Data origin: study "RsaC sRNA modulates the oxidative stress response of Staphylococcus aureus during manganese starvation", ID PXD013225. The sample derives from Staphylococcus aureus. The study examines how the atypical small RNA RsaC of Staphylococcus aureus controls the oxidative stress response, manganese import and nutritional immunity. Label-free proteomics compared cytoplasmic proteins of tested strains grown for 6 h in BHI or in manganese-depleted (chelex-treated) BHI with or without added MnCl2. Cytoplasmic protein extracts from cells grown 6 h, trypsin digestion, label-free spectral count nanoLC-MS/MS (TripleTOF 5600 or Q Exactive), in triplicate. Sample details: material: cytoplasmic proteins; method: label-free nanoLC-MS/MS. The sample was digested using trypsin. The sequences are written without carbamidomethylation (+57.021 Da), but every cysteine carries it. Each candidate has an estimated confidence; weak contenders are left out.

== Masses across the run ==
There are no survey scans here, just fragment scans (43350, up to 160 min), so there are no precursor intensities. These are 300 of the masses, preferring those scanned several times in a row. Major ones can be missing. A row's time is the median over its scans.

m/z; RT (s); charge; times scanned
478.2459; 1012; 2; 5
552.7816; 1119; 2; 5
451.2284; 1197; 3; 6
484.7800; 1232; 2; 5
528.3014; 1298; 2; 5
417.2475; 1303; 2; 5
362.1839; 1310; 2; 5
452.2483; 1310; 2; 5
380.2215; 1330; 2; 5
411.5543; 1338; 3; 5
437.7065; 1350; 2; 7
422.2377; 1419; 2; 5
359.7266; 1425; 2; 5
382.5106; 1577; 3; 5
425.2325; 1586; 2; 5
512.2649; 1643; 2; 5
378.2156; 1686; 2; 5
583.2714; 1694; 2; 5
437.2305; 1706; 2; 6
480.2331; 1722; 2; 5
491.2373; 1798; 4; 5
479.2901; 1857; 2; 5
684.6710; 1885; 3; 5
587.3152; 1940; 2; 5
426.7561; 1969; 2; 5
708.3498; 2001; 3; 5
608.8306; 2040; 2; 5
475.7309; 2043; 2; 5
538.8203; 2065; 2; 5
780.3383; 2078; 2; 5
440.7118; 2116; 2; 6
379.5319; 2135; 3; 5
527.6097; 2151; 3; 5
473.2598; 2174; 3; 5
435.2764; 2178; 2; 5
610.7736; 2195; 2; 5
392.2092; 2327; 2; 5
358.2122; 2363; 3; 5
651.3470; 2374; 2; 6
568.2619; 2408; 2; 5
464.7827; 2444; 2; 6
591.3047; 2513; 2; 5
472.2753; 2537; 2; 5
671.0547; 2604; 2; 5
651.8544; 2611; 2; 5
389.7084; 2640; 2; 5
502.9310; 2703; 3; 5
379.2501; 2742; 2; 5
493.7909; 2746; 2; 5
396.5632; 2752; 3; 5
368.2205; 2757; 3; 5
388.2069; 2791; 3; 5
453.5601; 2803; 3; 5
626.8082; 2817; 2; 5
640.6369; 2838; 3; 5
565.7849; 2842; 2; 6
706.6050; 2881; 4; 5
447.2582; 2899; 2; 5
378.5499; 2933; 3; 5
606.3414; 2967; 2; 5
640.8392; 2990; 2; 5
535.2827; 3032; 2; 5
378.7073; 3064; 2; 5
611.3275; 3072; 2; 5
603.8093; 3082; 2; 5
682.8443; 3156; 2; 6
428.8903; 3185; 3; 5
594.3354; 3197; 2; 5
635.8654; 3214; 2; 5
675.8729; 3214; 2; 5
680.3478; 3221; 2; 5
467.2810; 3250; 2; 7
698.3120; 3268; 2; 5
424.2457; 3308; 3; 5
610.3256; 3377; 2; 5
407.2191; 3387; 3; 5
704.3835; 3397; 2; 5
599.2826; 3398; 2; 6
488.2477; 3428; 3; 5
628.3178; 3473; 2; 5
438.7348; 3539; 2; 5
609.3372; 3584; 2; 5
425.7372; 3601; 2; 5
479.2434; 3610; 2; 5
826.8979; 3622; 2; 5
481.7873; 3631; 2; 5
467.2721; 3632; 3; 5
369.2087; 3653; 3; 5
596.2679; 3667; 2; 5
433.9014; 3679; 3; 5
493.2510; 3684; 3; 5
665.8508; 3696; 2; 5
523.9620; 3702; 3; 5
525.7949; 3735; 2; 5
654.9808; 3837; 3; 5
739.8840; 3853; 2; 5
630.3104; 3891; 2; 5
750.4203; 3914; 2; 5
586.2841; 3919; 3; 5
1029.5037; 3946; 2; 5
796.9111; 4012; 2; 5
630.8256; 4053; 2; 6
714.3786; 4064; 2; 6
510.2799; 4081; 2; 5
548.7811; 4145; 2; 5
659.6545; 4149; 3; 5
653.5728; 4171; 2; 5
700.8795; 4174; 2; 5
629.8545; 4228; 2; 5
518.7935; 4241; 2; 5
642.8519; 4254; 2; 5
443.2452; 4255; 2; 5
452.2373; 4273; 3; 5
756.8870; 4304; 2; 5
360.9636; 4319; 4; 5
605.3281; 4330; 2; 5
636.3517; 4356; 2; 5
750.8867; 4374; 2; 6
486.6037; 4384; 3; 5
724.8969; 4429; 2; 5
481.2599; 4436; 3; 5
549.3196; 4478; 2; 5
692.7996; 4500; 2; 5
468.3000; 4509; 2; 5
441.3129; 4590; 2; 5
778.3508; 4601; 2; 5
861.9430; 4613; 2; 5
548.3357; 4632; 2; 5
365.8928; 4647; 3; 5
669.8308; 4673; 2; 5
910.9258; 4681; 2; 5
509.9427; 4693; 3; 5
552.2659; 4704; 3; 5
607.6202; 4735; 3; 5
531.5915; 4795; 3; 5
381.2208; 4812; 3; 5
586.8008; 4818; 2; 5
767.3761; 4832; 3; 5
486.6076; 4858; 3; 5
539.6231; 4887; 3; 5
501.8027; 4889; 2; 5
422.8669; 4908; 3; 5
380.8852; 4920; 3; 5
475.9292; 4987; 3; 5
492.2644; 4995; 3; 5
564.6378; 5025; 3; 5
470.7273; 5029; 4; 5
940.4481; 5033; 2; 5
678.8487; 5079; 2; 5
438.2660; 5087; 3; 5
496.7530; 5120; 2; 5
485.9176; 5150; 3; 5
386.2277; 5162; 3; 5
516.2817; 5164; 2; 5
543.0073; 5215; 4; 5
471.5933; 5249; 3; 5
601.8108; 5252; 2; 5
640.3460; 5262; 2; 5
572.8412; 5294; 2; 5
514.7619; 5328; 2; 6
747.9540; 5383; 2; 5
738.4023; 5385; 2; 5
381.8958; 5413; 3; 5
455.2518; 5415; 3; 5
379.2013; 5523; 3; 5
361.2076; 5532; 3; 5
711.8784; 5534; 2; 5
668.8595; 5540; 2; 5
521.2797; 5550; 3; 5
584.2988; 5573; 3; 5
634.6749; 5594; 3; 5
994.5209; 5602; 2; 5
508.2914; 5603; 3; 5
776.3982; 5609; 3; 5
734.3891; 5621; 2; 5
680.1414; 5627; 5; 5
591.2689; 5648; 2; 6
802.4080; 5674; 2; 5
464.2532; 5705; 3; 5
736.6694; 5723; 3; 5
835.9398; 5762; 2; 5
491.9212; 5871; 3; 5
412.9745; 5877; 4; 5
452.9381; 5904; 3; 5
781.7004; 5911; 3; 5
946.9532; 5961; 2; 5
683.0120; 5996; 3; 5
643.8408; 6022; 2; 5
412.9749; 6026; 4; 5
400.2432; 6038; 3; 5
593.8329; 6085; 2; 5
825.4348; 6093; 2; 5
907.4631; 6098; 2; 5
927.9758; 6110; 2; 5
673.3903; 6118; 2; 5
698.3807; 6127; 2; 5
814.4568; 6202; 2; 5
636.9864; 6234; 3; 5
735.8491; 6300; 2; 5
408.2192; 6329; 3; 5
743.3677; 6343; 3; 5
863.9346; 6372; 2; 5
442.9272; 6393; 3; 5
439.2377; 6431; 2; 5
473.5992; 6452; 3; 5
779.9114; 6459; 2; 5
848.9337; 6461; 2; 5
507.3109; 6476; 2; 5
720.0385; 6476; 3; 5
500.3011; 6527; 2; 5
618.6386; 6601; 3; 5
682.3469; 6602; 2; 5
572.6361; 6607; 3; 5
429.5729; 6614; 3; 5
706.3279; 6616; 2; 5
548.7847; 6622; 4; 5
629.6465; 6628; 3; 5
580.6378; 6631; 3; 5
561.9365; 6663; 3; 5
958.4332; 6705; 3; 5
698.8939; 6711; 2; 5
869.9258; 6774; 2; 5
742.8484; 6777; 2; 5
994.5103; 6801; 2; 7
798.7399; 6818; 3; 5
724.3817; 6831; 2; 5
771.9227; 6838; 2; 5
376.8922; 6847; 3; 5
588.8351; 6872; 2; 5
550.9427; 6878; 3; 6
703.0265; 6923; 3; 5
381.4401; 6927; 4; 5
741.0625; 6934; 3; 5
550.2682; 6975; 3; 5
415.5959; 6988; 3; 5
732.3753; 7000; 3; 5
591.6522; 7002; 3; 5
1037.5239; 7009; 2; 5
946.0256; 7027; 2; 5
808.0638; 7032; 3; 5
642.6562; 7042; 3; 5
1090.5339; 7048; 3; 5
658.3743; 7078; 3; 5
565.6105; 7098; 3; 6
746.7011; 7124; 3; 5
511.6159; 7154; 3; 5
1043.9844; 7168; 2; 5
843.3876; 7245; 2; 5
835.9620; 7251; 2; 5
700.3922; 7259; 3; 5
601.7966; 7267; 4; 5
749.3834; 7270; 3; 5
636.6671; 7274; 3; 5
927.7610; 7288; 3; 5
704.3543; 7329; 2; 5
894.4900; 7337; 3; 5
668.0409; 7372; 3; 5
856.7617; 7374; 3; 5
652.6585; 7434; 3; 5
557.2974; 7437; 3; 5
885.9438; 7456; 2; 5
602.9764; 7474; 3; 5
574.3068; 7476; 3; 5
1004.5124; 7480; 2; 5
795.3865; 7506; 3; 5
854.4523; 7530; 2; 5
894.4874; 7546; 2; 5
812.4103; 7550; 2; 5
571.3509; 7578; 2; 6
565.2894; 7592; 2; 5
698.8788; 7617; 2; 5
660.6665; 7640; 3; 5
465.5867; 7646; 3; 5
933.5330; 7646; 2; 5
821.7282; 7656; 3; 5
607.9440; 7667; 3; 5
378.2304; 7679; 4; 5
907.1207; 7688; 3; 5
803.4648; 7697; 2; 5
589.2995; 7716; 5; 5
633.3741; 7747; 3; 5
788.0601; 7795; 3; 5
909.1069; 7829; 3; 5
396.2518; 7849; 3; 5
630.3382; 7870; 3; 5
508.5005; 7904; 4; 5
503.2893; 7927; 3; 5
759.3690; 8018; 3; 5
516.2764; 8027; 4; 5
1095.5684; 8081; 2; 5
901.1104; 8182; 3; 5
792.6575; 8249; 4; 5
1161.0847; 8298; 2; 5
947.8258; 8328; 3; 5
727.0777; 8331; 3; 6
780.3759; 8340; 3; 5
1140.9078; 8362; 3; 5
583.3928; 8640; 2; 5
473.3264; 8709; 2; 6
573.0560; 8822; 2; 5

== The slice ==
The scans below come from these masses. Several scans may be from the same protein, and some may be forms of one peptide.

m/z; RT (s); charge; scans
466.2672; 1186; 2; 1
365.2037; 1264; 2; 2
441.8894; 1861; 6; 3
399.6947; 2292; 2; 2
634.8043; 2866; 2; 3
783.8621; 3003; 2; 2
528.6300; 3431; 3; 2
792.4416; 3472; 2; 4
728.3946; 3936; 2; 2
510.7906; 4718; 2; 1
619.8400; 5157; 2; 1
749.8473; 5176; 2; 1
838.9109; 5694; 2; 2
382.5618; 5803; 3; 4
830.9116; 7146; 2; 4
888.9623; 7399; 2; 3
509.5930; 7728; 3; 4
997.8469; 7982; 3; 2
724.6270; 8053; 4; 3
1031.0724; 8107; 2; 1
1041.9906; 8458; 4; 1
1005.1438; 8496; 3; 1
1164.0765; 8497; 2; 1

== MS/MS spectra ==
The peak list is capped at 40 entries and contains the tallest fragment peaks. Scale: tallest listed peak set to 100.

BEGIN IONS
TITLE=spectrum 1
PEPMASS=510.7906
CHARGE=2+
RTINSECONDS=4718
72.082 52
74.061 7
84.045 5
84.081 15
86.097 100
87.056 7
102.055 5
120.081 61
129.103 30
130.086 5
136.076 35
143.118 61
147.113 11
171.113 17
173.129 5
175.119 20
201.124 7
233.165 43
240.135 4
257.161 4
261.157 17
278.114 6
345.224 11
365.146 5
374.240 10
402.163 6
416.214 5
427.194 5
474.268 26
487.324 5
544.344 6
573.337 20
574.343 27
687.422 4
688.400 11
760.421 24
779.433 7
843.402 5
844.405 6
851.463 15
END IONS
Peak assignments: y1 +K at 147.113; y4 +QIV at 487.324; y5 +G at 544.344; y7 +SE at 760.421; b2 +FL at 261.157; y1-H2O at 129.103; y1-NH3 at 130.086; a2 at 233.165; LS-CO internal at 173.129; LS internal at 201.124; SEGQ internal at 402.163; imm. V at 72.082; imm. E-H2O at 84.045; imm. K-NH3 at 84.081; imm. L/I at 86.097; imm. E at 102.055; imm. F at 120.081
Potential peptides: {"FLSEGQIVK": 0.99}
Probably mixed in: TKGEPGTGNIVEAVR (3+, m/z 509.94): y1 at 175.119; y3 at 345.224; b4 at 416.214; y4 at 474.268; y5 at 573.337

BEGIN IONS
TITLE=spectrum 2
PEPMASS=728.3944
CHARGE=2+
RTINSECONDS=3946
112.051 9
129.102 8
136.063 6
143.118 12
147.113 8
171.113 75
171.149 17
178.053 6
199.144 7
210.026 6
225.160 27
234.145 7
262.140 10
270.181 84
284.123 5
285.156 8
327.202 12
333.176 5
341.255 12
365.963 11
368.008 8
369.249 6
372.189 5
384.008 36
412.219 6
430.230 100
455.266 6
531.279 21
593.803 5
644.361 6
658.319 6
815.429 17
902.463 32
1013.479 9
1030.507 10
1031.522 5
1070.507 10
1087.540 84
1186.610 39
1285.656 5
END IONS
Peak assignments: y1 +K at 147.113; y2 +D at 262.140; y3 +A at 333.176; y4 +P at 430.230; y5 +T at 531.279; y6 +L at 644.361; y8 +GN at 815.429; y9 +S at 902.463; y10 +Q at 1030.507; y11 +G at 1087.540; y12 +V at 1186.610; y12²⁺ at 593.803; y13 +V at 1285.656; b2 +VA at 171.113; b3 +V at 270.181; b4 +V at 369.249; y1-H2O at 129.102; y4-H2O at 412.219; y10-NH3 at 1013.479; y11-NH3 at 1070.507; a2 at 143.118; a4 at 341.255; VV-CO internal at 171.149; VV internal at 199.144; PAD internal at 284.123; VGQ internal at 285.156; AVVG internal at 327.202; VGQS internal at 372.189
Potential peptides: {"VAVVGQSGNLTPADK": 0.99}

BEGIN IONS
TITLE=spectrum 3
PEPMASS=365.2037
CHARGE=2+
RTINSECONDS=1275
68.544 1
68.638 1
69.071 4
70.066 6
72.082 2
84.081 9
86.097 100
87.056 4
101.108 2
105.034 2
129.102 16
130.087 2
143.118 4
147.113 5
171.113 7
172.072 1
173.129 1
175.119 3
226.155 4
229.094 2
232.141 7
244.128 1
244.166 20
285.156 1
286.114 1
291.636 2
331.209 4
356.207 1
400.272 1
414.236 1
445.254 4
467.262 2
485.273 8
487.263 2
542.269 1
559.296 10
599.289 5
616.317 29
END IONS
Peak assignments: y1 +R at 175.119; y2 +G at 232.141; y3 +V at 331.209; y4 +N at 445.254; y5 +N at 559.296; y6 +G at 616.317; b2 +IG at 171.113; b3 +N at 285.156; y5-NH3 at 542.269; y6-NH3 at 599.289; a2 at 143.118; GN internal at 172.072; NN internal at 229.094; GNN internal at 286.114; imm. V at 72.082; imm. L/I at 86.097; imm. N at 87.056
Potential peptides: {"IGNNVGR": 0.99}

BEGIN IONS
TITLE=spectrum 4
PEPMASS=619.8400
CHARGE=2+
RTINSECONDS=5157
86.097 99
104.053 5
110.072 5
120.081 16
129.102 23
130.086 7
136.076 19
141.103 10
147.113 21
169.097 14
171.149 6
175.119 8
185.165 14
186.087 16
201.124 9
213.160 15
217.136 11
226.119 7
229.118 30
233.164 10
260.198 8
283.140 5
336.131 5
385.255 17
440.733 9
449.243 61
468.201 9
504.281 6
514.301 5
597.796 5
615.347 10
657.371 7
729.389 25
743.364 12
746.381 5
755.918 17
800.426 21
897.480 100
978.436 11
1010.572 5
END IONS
Peak assignments: y1 +R at 175.119; y3 +PI at 385.255; y4 +E at 514.301; y5 +T at 615.347; y6 +N at 729.389; y7 +A at 800.426; y8 +P at 897.480; y8²⁺ at 449.243; y9 +I at 1010.572; b2 +LD at 229.118; y8-NH3²⁺ at 440.733; a2 at 201.124; PA-CO internal at 141.103; PA internal at 169.097; AN internal at 186.087; PAN internal at 283.140; imm. L/I at 86.097
Potential peptides: {"LDIPANTEPIR": 0.99}

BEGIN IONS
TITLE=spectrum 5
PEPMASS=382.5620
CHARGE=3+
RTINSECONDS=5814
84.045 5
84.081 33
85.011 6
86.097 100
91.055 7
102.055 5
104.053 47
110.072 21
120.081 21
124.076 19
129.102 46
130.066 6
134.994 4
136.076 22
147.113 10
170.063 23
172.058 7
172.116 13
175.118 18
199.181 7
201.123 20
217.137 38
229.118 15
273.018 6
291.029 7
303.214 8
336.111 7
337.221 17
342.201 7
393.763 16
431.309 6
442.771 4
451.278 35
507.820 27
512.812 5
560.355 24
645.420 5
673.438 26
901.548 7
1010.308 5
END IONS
Peak assignments: y1 +R at 175.118; y2 +K at 303.214; y3 +K at 431.309; y4 +E at 560.355; y5 +I at 673.438; y5²⁺ at 337.221; y6²⁺ +I at 393.763; y7 +D at 901.548; y7²⁺ at 451.278; y8²⁺ +I at 507.820; a2 at 217.137; ID-CO internal at 201.123; ID internal at 229.118; IDI internal at 342.201; imm. E-H2O at 84.045; imm. K-NH3 at 84.081; imm. L/I at 86.097; imm. E at 102.055; imm. M at 104.053
Potential peptides: {"MIDIIEKKR": 0.99}

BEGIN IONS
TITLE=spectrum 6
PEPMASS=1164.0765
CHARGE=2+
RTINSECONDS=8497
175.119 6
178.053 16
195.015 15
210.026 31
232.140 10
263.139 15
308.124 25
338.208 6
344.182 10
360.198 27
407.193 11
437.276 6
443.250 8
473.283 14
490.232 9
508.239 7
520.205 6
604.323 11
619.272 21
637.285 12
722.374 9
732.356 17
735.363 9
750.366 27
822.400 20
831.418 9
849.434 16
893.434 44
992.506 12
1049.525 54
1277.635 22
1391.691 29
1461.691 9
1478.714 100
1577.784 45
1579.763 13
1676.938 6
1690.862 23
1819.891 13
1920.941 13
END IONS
Peak assignments: y1 +R at 175.119; y2 +G at 232.140; y4 +GA at 360.198; y5 +L at 473.283; y6 +M at 604.323; y7 +M at 735.363; y8 +S at 822.400; y9 +A at 893.434; y10 +V at 992.506; y11 +G at 1049.525; y13 +DI at 1277.635; y14 +N at 1391.691; y15 +S at 1478.714; y16 +V at 1577.784; y17 +L at 1690.862; y18 +E at 1819.891; y19 +T at 1920.941; b3 +SGY at 308.124; b4 +V at 407.193; b5 +T at 508.239; b6 +E at 637.285; b7 +L at 750.366; b8 +V at 849.434; y15-NH3 at 1461.691; b5-H2O at 490.232; b6-H2O at 619.272; b7-H2O at 732.356; b8-H2O at 831.418; a7 at 722.374; YV internal at 263.139; TEL internal at 344.182; VTEL internal at 443.250
Potential peptides: {"SGYVTELVSNDIGVASMMLGAGR": 0.99}

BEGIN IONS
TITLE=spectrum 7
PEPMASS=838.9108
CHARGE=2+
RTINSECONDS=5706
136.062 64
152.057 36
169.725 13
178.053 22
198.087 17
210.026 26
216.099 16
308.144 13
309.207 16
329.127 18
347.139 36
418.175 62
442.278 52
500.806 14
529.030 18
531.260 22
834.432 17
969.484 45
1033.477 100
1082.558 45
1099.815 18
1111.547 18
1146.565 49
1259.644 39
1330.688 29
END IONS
Peak assignments: y4 at 442.278; y9 at 1033.477; y10 +I at 1146.565; y11 +I at 1259.644; y12 +A at 1330.688; b2 +NT at 216.099; b3 +M at 347.139; b4 +A at 418.175; b5 +I at 531.260; y9-CH4SO at 969.484; y10-CH4SO at 1082.558; b2-H2O at 198.087; b3-H2O at 329.127
Potential peptides: {"NTMAIISDM[Oxidation]NQPLGR": 0.90}

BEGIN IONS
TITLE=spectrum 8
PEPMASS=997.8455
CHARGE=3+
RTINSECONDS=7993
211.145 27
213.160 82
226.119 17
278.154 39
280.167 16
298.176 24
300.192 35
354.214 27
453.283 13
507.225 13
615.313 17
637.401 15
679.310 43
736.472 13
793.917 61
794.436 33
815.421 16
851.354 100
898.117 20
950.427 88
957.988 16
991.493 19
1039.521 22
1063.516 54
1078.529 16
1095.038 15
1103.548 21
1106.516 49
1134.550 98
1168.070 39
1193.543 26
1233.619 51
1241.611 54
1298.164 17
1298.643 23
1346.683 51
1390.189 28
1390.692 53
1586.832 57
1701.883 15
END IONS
Peak assignments: y2 +MK at 278.154; y4 +ND at 507.225; y6 +TA at 679.310; y8 +GD at 851.354; y9 +V at 950.427; y10 +I at 1063.516; y11 +A at 1134.550; y12 +V at 1233.619; y15 +PQK at 1586.832; y15²⁺ at 793.917; y18²⁺ +NVD at 957.988; y19²⁺ +Y at 1039.521; y20²⁺ +Q at 1103.548; y21²⁺ +E at 1168.070; y22²⁺ +F at 1241.611; y24²⁺ +PL at 1346.683; y24³⁺ at 898.117; y25²⁺ +S at 1390.189; b2 +VL at 213.160; b3 +S at 300.192; y20-NH3²⁺ at 1095.038; PL internal at 211.145; PQ internal at 226.119; LSP-H2O internal at 280.167; LSP internal at 298.176; PQK internal at 354.214; PQKV internal at 453.283; PLFEQ internal at 615.313; PQKVAI internal at 637.401; y25²⁺ 13C at 1390.692
Potential peptides: {"VLSPLFEQYNVDPQKVAIVGDTANDMK": 0.99}

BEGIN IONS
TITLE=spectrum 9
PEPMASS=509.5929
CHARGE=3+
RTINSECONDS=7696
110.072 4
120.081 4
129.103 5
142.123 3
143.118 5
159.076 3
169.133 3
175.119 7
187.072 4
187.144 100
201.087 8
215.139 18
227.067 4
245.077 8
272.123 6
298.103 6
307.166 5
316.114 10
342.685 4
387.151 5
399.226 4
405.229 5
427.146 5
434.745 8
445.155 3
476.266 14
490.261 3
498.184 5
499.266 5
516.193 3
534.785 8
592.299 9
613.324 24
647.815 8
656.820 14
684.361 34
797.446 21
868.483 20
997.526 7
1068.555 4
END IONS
Peak assignments: y1 +R at 175.119; y3 +MV at 405.229; y4 +A at 476.266; y5 +H at 613.324; y5²⁺ at 307.166; y6 +A at 684.361; y6²⁺ at 342.685; y7 +L at 797.446; y7²⁺ at 399.226; y8 +A at 868.483; y8²⁺ at 434.745; y9 +E at 997.526; y9²⁺ at 499.266; y10 +A at 1068.555; y10²⁺ at 534.785; y11²⁺ +D at 592.299; y12²⁺ +E at 656.820; b2 +TL at 215.139; y9-H2O²⁺ at 490.261; y12-H2O²⁺ at 647.815; a2 at 187.144; DA-CO internal at 159.076; DA internal at 187.072; AE internal at 201.087; ED-H2O internal at 227.067; ED internal at 245.077; AEA internal at 272.123; EDA-H2O internal at 298.103; EDA internal at 316.114; DAEA internal at 387.151; EDAE internal at 445.155; imm. H at 110.072
Potential peptides: {"TLEDAEALAHAMVR": 0.99}

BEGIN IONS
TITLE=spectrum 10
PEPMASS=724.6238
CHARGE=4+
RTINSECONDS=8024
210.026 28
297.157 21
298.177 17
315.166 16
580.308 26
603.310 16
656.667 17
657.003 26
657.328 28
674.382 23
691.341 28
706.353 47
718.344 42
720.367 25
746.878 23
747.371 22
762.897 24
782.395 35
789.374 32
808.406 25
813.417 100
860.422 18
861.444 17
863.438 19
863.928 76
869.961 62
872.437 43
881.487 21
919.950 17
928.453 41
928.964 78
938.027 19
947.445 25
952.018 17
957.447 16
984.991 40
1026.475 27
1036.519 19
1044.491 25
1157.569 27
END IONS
Peak assignments: y6 at 674.382; y12²⁺ at 706.353; y13²⁺ +I at 762.897; y14²⁺ +T at 813.417; y15²⁺ +L at 869.961; y15³⁺ at 580.308; b9 at 957.447; b10 +S at 1044.491; b11 +L at 1157.569; y15-NH3²⁺ at 861.444; b10-H2O at 1026.475; precursor-NH3⁴⁺ at 720.367
Potential peptides: {"IGDKVEEGESLLTIHSNRQDVDDVVK": 0.90}

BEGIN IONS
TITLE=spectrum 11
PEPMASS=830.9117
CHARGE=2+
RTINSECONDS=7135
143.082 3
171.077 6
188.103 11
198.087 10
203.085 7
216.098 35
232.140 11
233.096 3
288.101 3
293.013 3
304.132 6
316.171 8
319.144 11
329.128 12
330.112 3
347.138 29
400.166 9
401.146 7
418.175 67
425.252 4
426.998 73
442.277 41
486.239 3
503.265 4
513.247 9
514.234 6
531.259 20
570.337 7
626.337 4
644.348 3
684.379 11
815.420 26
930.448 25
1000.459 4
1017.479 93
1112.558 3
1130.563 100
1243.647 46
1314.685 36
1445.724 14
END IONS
Relative to scan 7, this peptide measures about 16.00 Da lighter. Shared peaks include scan 7's b2, b3, b4, b5 and y4. Shifted by that mass: scan 7's y9 to 1017.479, y10 to 1130.563, y11 to 1243.647, y12 to 1314.685.
Peak assignments: y2 +GR at 232.140; y4 +PL at 442.277; y5 +Q at 570.337; y6 +N at 684.379; y7 +M at 815.420; y8 +D at 930.448; y9 +S at 1017.479; y10 +I at 1130.563; y11 +I at 1243.647; y12 +A at 1314.685; y13 +M at 1445.724; b2 +NT at 216.098; b3 +M at 347.138; b4 +A at 418.175; b5 +I at 531.259; b6 +I at 644.348; y4-NH3 at 425.252; y9-NH3 at 1000.459; y10-H2O at 1112.558; b2-H2O at 198.087; b3-H2O at 329.128; b3-NH3 at 330.112; b4-H2O at 400.166; b4-NH3 at 401.146; b5-H2O at 513.247; b5-NH3 at 514.234; b6-H2O at 626.337; a2 at 188.103; a3 at 319.144; a5 at 503.265; MA internal at 203.085; TM internal at 233.096; TMA internal at 304.132; MAI internal at 316.171
Potential peptides: {"NTMAIISDMNQPLGR": 0.99}

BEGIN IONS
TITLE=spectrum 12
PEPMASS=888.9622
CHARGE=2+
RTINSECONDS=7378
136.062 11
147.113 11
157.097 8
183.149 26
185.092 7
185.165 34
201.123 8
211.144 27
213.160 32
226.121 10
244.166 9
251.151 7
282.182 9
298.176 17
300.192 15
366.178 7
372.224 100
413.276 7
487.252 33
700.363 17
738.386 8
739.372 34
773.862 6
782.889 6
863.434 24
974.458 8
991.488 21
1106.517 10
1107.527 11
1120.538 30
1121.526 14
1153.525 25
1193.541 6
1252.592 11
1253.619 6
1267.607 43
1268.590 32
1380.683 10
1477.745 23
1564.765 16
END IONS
Against scan 8, the neutral mass is about 1214.60 Da lighter. Recurring here: scan 8's b2 and b3. Shifted by that mass, divided by the ion's charge: that scan's y15 to 372.224 (y3 here), y24²⁺ to 739.372 (y12²⁺ here), y25²⁺ to 782.889 (y13²⁺ here).
Peak assignments: y1 +K at 147.113; y3 +PQ at 372.224; y4 +D at 487.252; y6 +NV at 700.363; y7 +Y at 863.434; y8 +Q at 991.488; y9 +E at 1120.538; y10 +F at 1267.607; y11 +L at 1380.683; y12 +P at 1477.745; y12²⁺ at 739.372; y13 +S at 1564.765; y13²⁺ at 782.889; b2 +VL at 213.160; b3 +S at 300.192; y8-NH3 at 974.458; b3-H2O at 282.182; a2 at 185.165; SP-CO internal at 157.097; PL-CO internal at 183.149; SP internal at 185.092; LS internal at 201.123; PL internal at 211.144; PQ internal at 226.121; LSP internal at 298.176
Potential peptides: {"VLSPLFEQYNVDPQK": 0.99}

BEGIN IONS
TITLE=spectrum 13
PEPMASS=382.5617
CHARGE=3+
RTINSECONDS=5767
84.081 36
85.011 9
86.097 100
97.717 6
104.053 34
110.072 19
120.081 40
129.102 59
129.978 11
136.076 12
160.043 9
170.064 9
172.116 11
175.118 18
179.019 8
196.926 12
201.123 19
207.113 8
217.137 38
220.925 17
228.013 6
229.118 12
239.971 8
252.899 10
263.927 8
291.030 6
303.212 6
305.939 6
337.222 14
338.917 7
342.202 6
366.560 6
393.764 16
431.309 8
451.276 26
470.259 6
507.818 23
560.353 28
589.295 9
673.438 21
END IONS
The same precursor as scan 5. Shared peaks include that scan's y2, y3, y4, y5, y5²⁺, y6²⁺, y7²⁺ and y8²⁺.
Peak assignments: y1 +R at 175.118; y2 +K at 303.212; y3 +K at 431.309; y4 +E at 560.353; y5 +I at 673.438; y5²⁺ at 337.222; y6²⁺ +I at 393.764; y7²⁺ +D at 451.276; y8²⁺ +I at 507.818; a2 at 217.137; ID-CO internal at 201.123; ID internal at 229.118; IDI internal at 342.202; imm. K-NH3 at 84.081; imm. L/I at 86.097; imm. M at 104.053
Potential peptides: {"MIDIIEKKR": 0.99}

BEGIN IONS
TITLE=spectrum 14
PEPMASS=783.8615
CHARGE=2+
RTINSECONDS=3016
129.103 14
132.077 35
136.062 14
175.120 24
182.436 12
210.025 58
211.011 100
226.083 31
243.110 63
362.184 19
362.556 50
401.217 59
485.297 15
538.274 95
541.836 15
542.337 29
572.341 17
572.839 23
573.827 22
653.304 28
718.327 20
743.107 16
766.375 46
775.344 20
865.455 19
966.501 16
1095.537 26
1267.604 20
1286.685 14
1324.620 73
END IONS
Peak assignments: y1 +R at 175.120; y3 +PE at 401.217; y4 +H at 538.274; y5 +D at 653.304; y7 +VI at 865.455; y8 +T at 966.501; y9 +E at 1095.537; y11 +GD at 1267.604; y12 +G at 1324.620; b2 +NQ at 243.110; y13-NH3²⁺ at 718.327; b2-NH3 at 226.083; precursor-NH3²⁺ at 775.344
Potential peptides: {"NQGGDETVIDHPER": 0.99}

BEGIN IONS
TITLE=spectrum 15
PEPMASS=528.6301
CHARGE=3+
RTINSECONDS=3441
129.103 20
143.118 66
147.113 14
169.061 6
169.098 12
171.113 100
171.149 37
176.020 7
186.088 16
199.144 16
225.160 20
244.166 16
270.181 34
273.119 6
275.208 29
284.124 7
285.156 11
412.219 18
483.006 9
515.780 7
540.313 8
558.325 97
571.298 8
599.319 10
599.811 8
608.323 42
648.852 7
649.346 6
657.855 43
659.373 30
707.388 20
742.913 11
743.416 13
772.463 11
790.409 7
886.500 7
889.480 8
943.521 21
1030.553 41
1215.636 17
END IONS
Against scan 2, the neutral mass is about 128.09 Da heavier. The peaks in common include that scan's b2, b3 and y1. Shifted by that mass: that scan's y4 to 558.325 (y5 here), y5 to 659.373 (y6 here), y6 to 772.463 (y7 here), y8 to 943.521 (y9 here), y9 to 1030.553 (y10 here).
Peak assignments: y1 +K at 147.113; y2 +K at 275.208; y5 +PAD at 558.325; y6 +T at 659.373; y7 +L at 772.463; y8 +N at 886.500; y9 +G at 943.521; y10 +S at 1030.553; y10²⁺ at 515.780; y12 +GQ at 1215.636; y12²⁺ at 608.323; y13²⁺ +V at 657.855; y14²⁺ +V at 707.388; y15²⁺ +A at 742.913; b2 +VA at 171.113; b3 +V at 270.181; y1-H2O at 129.103; y5-H2O at 540.313; y11-NH3²⁺ at 571.298; y12-H2O²⁺ at 599.319; y12-NH3²⁺ at 599.811; y13-H2O²⁺ at 648.852; y13-NH3²⁺ at 649.346; a2 at 143.118; PA internal at 169.098; VV-CO internal at 171.149; GQ internal at 186.088; VV internal at 199.144; GQS internal at 273.119; PAD internal at 284.124; VGQ internal at 285.156; PADK internal at 412.219; y15²⁺ 13C at 743.416
Potential peptides: {"VAVVGQSGNLTPADKK": 0.99}

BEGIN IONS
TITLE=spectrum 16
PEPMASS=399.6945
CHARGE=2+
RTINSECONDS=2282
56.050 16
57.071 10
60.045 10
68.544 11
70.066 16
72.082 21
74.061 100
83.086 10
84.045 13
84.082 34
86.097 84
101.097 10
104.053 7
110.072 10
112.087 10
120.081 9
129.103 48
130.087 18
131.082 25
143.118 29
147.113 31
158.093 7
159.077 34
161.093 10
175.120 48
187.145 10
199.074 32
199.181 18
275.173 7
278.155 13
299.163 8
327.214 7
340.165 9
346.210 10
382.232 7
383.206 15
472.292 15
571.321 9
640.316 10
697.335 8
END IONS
Peak assignments: y1 +K at 147.113; y2 +M at 278.155; y6 at 640.316; y7 +G at 697.335; b2 +TG at 159.077; y1-H2O at 129.103; y1-NH3 at 130.087; y7-H2O²⁺ at 340.165; a1 at 74.061; a2 at 131.082; imm. S at 60.045; imm. K-NH3 at 84.082; imm. M at 104.053; imm. F at 120.081
Potential peptides: {"TGSGAFMK": 0.99}

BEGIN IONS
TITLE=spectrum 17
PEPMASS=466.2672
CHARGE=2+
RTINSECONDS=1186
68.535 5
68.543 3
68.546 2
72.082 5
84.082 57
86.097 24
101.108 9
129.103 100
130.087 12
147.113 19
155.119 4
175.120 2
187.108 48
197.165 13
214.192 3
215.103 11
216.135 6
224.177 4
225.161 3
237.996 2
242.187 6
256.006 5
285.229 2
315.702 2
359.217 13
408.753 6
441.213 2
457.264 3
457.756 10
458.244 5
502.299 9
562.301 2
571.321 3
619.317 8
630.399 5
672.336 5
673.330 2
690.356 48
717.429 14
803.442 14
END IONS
Peak assignments: y1 +R at 175.120; y5 at 562.301; y6 +G at 619.317; y7 +A at 690.356; y8 +I at 803.442; b2 +KI at 242.187; y4-NH3 at 458.244; y7-NH3 at 673.330; b2-H2O at 224.177; b2-NH3 at 225.161; a1 at 101.108; a2 at 214.192; a3 at 285.229; precursor-H2O²⁺ at 457.264; precursor-NH3²⁺ at 457.756; imm. K-NH3 at 84.082; imm. L/I at 86.097
Potential peptides: {"KIAGSAQTR": 0.90}
Probably mixed in: DVSKGNAIK (2+, m/z 466.26): y1 at 147.113; b2 at 215.103; y5 at 502.299; y6 at 630.399; b7 at 672.336; y7 at 717.429

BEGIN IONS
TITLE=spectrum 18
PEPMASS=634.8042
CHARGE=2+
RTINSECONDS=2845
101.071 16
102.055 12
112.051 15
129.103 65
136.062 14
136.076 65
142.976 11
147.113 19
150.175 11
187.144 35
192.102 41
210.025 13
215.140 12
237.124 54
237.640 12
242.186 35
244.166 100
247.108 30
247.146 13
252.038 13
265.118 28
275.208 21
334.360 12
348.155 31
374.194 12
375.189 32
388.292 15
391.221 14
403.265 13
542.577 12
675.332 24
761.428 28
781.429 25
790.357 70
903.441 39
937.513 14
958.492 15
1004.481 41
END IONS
Peak assignments: y1 +K at 147.113; y2 +P at 244.166; y6 at 675.332; y7 +D at 790.357; y8 +I at 903.441; y9 +T at 1004.481; b2 +YT at 265.118; y1-H2O at 129.103; b2-H2O at 247.108; b3-H2O at 348.155; a2 at 237.124; TI-CO internal at 187.144; TI internal at 215.140; imm. Q at 101.071; imm. Y at 136.076
Potential peptides: {"YTTIDTQSDPK": 0.99}

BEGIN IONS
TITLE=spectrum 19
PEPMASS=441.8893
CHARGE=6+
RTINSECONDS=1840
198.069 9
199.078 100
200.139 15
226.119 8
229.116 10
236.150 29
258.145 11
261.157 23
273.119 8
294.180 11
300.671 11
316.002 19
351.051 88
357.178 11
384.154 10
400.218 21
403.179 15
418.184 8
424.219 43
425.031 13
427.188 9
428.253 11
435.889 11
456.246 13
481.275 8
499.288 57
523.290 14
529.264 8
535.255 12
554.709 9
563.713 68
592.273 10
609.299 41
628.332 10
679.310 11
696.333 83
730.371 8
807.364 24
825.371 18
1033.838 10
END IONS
Peak assignments: none
Potential peptides: unknown

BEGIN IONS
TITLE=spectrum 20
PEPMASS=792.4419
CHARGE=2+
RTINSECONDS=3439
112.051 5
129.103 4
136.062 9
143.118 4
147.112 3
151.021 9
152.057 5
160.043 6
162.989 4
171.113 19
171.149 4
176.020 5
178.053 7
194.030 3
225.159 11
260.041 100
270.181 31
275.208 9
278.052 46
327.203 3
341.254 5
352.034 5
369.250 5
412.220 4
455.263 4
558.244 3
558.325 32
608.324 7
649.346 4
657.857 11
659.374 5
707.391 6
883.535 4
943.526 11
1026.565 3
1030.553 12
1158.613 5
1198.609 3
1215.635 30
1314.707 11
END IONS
Same neutral mass as scan 15, in a different charge state and at about the same time. The peaks in common include scan 15's y5, y6, y9, y10, y12, y12²⁺, y13²⁺ and y14²⁺.
Peak assignments: y1 +K at 147.112; y2 +K at 275.208; y5 +PAD at 558.325; y6 +T at 659.374; y9 +GNL at 943.526; y10 +S at 1030.553; y11 +Q at 1158.613; y12 +G at 1215.635; y12²⁺ at 608.324; y13 +V at 1314.707; y13²⁺ at 657.857; y14²⁺ +V at 707.391; b2 +VA at 171.113; b3 +V at 270.181; b4 +V at 369.250; b11 at 1026.565; y1-H2O at 129.103; y12-NH3 at 1198.609; y13-NH3²⁺ at 649.346; a2 at 143.118; a4 at 341.254; AVVG internal at 327.203; PADK internal at 412.220
Potential peptides: {"VAVVGQSGNLTPADKK": 0.99}

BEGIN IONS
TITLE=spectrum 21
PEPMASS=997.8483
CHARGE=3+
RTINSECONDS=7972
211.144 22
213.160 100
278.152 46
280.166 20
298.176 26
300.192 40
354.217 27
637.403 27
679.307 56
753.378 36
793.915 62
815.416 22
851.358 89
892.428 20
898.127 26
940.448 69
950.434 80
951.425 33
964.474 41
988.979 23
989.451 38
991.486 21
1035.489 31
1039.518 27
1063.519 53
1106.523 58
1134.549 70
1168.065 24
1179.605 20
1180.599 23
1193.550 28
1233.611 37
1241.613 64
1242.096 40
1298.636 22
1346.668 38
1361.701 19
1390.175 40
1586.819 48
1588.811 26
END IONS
The same precursor as scan 8 and at about the same time. Recurring here: that scan's y12, y15, y15²⁺, y19²⁺, y21²⁺, y22²⁺, y24²⁺ and y25²⁺.
Peak assignments: y2 +MK at 278.152; y6 at 679.307; y8 +GD at 851.358; y9 +V at 950.434; y10 +I at 1063.519; y11 +A at 1134.549; y12 +V at 1233.611; y13 +K at 1361.701; y15 +PQ at 1586.819; y15²⁺ at 793.915; y19²⁺ at 1039.518; y21²⁺ +EQ at 1168.065; y22²⁺ +F at 1241.613; y24²⁺ +PL at 1346.668; y25²⁺ +S at 1390.175; b2 +VL at 213.160; b3 +S at 300.192; PL internal at 211.144; LSP-H2O internal at 280.166; LSP internal at 298.176; PQK internal at 354.217; PQKVAI internal at 637.403
Potential peptides: {"VLSPLFEQYNVDPQKVAIVGDTANDMK": 0.90}

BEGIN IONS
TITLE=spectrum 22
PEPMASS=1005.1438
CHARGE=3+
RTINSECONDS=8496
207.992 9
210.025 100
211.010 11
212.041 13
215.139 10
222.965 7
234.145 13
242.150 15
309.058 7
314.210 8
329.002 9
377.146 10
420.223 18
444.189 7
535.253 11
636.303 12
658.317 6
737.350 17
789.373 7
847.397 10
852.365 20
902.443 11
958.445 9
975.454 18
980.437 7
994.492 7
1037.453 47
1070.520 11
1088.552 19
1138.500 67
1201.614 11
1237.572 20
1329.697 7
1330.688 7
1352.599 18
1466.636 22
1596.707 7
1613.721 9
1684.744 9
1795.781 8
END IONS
Peak assignments: y2 +SK at 234.145; y3 +W at 420.223; y4 +D at 535.253; y5 +T at 636.303; y6 +T at 737.350; y7 +D at 852.365; y8 +Q at 980.437; y9 +G at 1037.453; y10 +T at 1138.500; y11 +V at 1237.572; y12 +D at 1352.599; y13 +N at 1466.636; y14 +F at 1613.721; y15 +A at 1684.744; b9 at 847.397; b10 +Q at 975.454; b11 +I at 1088.552; b12 +I at 1201.614; b13 +Q at 1329.697; y14-NH3 at 1596.707; y16-NH3 at 1795.781; b5-H2O at 444.189; b10-NH3 at 958.445; b11-H2O at 1070.520; LQ internal at 242.150; FND internal at 377.146; b13 13C at 1330.688
Potential peptides: {"SVMGSGSLQQIIQAFNDVTGQDTTDWSK": 0.99}

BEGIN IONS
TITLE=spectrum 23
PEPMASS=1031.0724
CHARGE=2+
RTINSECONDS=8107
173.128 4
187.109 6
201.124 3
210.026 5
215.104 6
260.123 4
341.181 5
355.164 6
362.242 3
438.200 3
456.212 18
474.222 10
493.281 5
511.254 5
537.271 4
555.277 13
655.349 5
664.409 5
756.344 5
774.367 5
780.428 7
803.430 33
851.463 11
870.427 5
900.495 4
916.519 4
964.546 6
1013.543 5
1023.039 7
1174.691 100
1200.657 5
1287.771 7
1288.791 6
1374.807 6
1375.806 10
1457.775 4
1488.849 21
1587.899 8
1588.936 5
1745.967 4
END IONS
Peak assignments: y3 +SKK at 362.242; y4 +M at 493.281; y7 +SSI at 780.428; y8 +A at 851.463; y9 +I at 964.546; y11 +PL at 1174.691; y12 +I at 1287.771; y13 +S at 1374.807; y14 +N at 1488.849; y15 +V at 1587.899; y17 +GT at 1745.967; b2 +DV at 215.104; b5 +TGT at 474.222; b8 +VNS at 774.367; b4-H2O at 355.164; b5-H2O at 456.212; b6-H2O at 555.277; b8-H2O at 756.344; b9-NH3 at 870.427; a2 at 187.109; VT-CO internal at 173.128; VT internal at 201.124; TGT internal at 260.123; y13 13C at 1375.806
Potential peptides: {"DVTGTVNSIPLIASSIMSKK": 0.99}
Probably mixed in: AAINENTAAVLVEPIQGEAGINIPPEGYLK (3+, m/z 1031.22): y7 at 803.430; y8 at 916.519; y11 at 1200.657; y14 at 1457.775

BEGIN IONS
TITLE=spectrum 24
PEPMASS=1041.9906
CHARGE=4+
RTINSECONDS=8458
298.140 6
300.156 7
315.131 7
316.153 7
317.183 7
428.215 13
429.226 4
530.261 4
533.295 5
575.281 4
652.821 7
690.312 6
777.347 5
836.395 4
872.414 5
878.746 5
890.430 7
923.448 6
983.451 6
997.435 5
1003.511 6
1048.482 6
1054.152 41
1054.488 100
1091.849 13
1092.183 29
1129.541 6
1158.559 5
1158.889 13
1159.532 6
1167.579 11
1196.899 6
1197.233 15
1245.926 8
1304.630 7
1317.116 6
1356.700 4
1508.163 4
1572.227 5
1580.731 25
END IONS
Peak assignments: y5 at 533.295; y8 +NFE at 923.448; y9 +M at 1054.488; y10 +L at 1167.579; y11 +H at 1304.630; y11²⁺ at 652.821; y14²⁺ +GFY at 836.395; y22²⁺ at 1317.116; y25³⁺ +SEV at 983.451; y27²⁺ +PD at 1580.731; y27³⁺ at 1054.152; y28³⁺ +L at 1091.849; y29³⁺ +L at 1129.541; y30³⁺ +S at 1158.559; y31³⁺ +D at 1196.899; y32³⁺ +F at 1245.926; b3 +LGE at 300.156; b4 +Q at 428.215; b5 +F at 575.281; b6 +D at 690.312; b7 +S at 777.347; b8 +L at 890.430; b9 +L at 1003.511; y27-NH3²⁺ at 1572.227; b8-H2O at 872.414; DSL-H2O internal at 298.140; GEQ internal at 315.131; DSL internal at 316.153; y28³⁺ 13C at 1092.183; y30³⁺ 13C at 1158.889; y31³⁺ 13C at 1197.233
Potential peptides: {"LGEQFDSLLPDSEVPERTEGYEGFYHLMNFEGTVEK selected as M+2": 0.90}

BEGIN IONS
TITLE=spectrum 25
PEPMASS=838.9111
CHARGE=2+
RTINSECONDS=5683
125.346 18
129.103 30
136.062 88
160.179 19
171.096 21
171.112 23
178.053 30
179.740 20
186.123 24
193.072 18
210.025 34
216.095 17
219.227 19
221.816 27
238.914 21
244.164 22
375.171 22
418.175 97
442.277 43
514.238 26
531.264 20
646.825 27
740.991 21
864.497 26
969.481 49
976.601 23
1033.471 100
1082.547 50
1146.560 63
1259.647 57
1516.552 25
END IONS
Same precursor as scan 7 and at about the same time. The peaks in common include that scan's b2, b4, b5, y4, y9, y10 and y11.
Peak assignments: y4 at 442.277; y9 at 1033.471; y10 +I at 1146.560; y11 +I at 1259.647; b2 +NT at 216.095; b4 +MA at 418.175; b5 +I at 531.264; b5-NH3 at 514.238
Potential peptides: {"NTMAIISDM[Oxidation]NQPLGR": 0.90}

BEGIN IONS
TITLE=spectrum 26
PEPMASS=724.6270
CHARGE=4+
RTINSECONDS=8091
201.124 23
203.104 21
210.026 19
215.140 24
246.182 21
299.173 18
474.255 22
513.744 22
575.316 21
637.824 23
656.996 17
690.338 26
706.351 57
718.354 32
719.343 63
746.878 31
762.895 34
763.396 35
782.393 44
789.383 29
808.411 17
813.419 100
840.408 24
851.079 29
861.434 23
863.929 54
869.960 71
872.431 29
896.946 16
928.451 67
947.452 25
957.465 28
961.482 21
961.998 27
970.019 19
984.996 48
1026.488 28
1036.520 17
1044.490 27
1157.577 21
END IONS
The same precursor as scan 10. Shared peaks include that scan's b9, b10, b11, y12²⁺, y13²⁺, y14²⁺ and y15²⁺.
Peak assignments: y2 +VK at 246.182; y11²⁺ at 637.824; y12²⁺ +H at 706.351; y13²⁺ +I at 762.895; y14²⁺ +T at 813.419; y15²⁺ +L at 869.960; y17²⁺ +SL at 970.019; b9 at 957.465; b10 +S at 1044.490; b11 +L at 1157.577; b23³⁺ at 851.079; b10-H2O at 1026.488; b10-H2O²⁺ at 513.744; y13²⁺ 13C at 763.396
Potential peptides: {"IGDKVEEGESLLTIHSNRQDVDDVVK": 0.90}

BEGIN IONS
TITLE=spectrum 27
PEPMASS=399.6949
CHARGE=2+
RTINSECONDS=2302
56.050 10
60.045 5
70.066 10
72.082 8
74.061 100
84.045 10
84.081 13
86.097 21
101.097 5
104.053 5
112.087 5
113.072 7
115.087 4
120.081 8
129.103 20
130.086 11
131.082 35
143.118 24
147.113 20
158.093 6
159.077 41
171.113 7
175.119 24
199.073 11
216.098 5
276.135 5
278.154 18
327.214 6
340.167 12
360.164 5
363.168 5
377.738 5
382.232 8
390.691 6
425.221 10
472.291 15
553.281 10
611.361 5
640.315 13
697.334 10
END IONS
Same precursor as scan 16 and at about the same time. Recurring here: scan 16's b2, y1, y2, y6 and y7.
Peak assignments: y1 +K at 147.113; y2 +M at 278.154; y3 +F at 425.221; y5 +GA at 553.281; y6 +S at 640.315; y7 +G at 697.334; b2 +TG at 159.077; y1-H2O at 129.103; y1-NH3 at 130.086; y7-H2O²⁺ at 340.167; a1 at 74.061; a2 at 131.082; precursor-H2O²⁺ at 390.691; SGA internal at 216.098; GAF internal at 276.135; SGAF internal at 363.168; imm. S at 60.045; imm. K-NH3 at 84.081; imm. M at 104.053; imm. F at 120.081
Potential peptides: {"TGSGAFMK": 0.99}

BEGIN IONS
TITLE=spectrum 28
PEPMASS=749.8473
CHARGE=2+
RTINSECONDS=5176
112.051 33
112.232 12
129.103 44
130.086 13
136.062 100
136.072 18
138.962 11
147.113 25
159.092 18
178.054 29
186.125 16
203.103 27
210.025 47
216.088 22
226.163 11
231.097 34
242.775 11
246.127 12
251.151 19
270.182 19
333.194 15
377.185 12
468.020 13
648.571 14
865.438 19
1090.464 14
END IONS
Peak assignments: none
Potential peptides: no confident match

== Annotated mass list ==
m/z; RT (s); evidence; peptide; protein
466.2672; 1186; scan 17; KIAGSAQTR; lipM
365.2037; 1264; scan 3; IGNNVGR; pdp
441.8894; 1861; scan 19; no label; -
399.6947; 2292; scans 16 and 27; TGSGAFMK; pdp
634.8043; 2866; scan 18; YTTIDTQSDPK; pepT
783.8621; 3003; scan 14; NQGGDETVIDHPER; pdp
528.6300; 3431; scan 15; VAVVGQSGNLTPADKK; pdp
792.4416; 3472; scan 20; VAVVGQSGNLTPADKK; pdp
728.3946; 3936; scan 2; VAVVGQSGNLTPADK; pdp
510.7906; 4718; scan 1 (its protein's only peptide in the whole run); FLSEGQIVK; General stress protein (A0AA40JLV7) (rests on one peptide)
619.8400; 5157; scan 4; LDIPANTEPIR; pepT
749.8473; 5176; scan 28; no label; -
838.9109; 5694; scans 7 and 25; NTMAIISDM[Oxidation]NQPLGR; pdp
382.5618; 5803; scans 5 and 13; MIDIIEKKR; pdp
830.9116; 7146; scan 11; NTMAIISDMNQPLGR; pdp
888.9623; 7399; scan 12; VLSPLFEQYNVDPQK; HAD family hydrolase (A0AA40MHR1)
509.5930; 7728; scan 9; TLEDAEALAHAMVR; pdp
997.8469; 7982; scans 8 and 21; VLSPLFEQYNVDPQKVAIVGDTANDMK; HAD family hydrolase (A0AA40MHR1)
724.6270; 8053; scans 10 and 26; IGDKVEEGESLLTIHSNRQDVDDVVK; pdp
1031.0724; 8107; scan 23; DVTGTVNSIPLIASSIMSKK; pdp
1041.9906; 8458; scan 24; LGEQFDSLLPDSEVPERTEGYEGFYHLMNFEGTVEK selected as M+2; pepT
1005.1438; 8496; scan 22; SVMGSGSLQQIIQAFNDVTGQDTTDWSK; HAD family hydrolase (A0AA40MHR1)
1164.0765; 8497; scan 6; SGYVTELVSNDIGVASMMLGAGR; pdp

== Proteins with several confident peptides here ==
- Scans 2, 3, 5, 6, 7, 9, 10, 11, 13, 14, 15, 16, 20, 23, 25, 26 and 27: 11 peptides of Pyrimidine-nucleoside phosphorylase (pdp, Q99SC3). These scans cover residues 3-11, 148-163, 169-188, 202-245, 315-328, 343-365 and 384-409 of its 433 residues.
- Scans 4, 18 and 24: 3 peptides of Peptidase T (pepT, P65805). These scans cover residues 12-22, 238-273 and 343-353 of its 408 residues.
- Scans 8, 12, 21 and 22: 3 peptides of HAD family hydrolase (QU38_09790, A0AA40MHR1). These scans cover residues 57-84 and 160-186 of its 237 residues.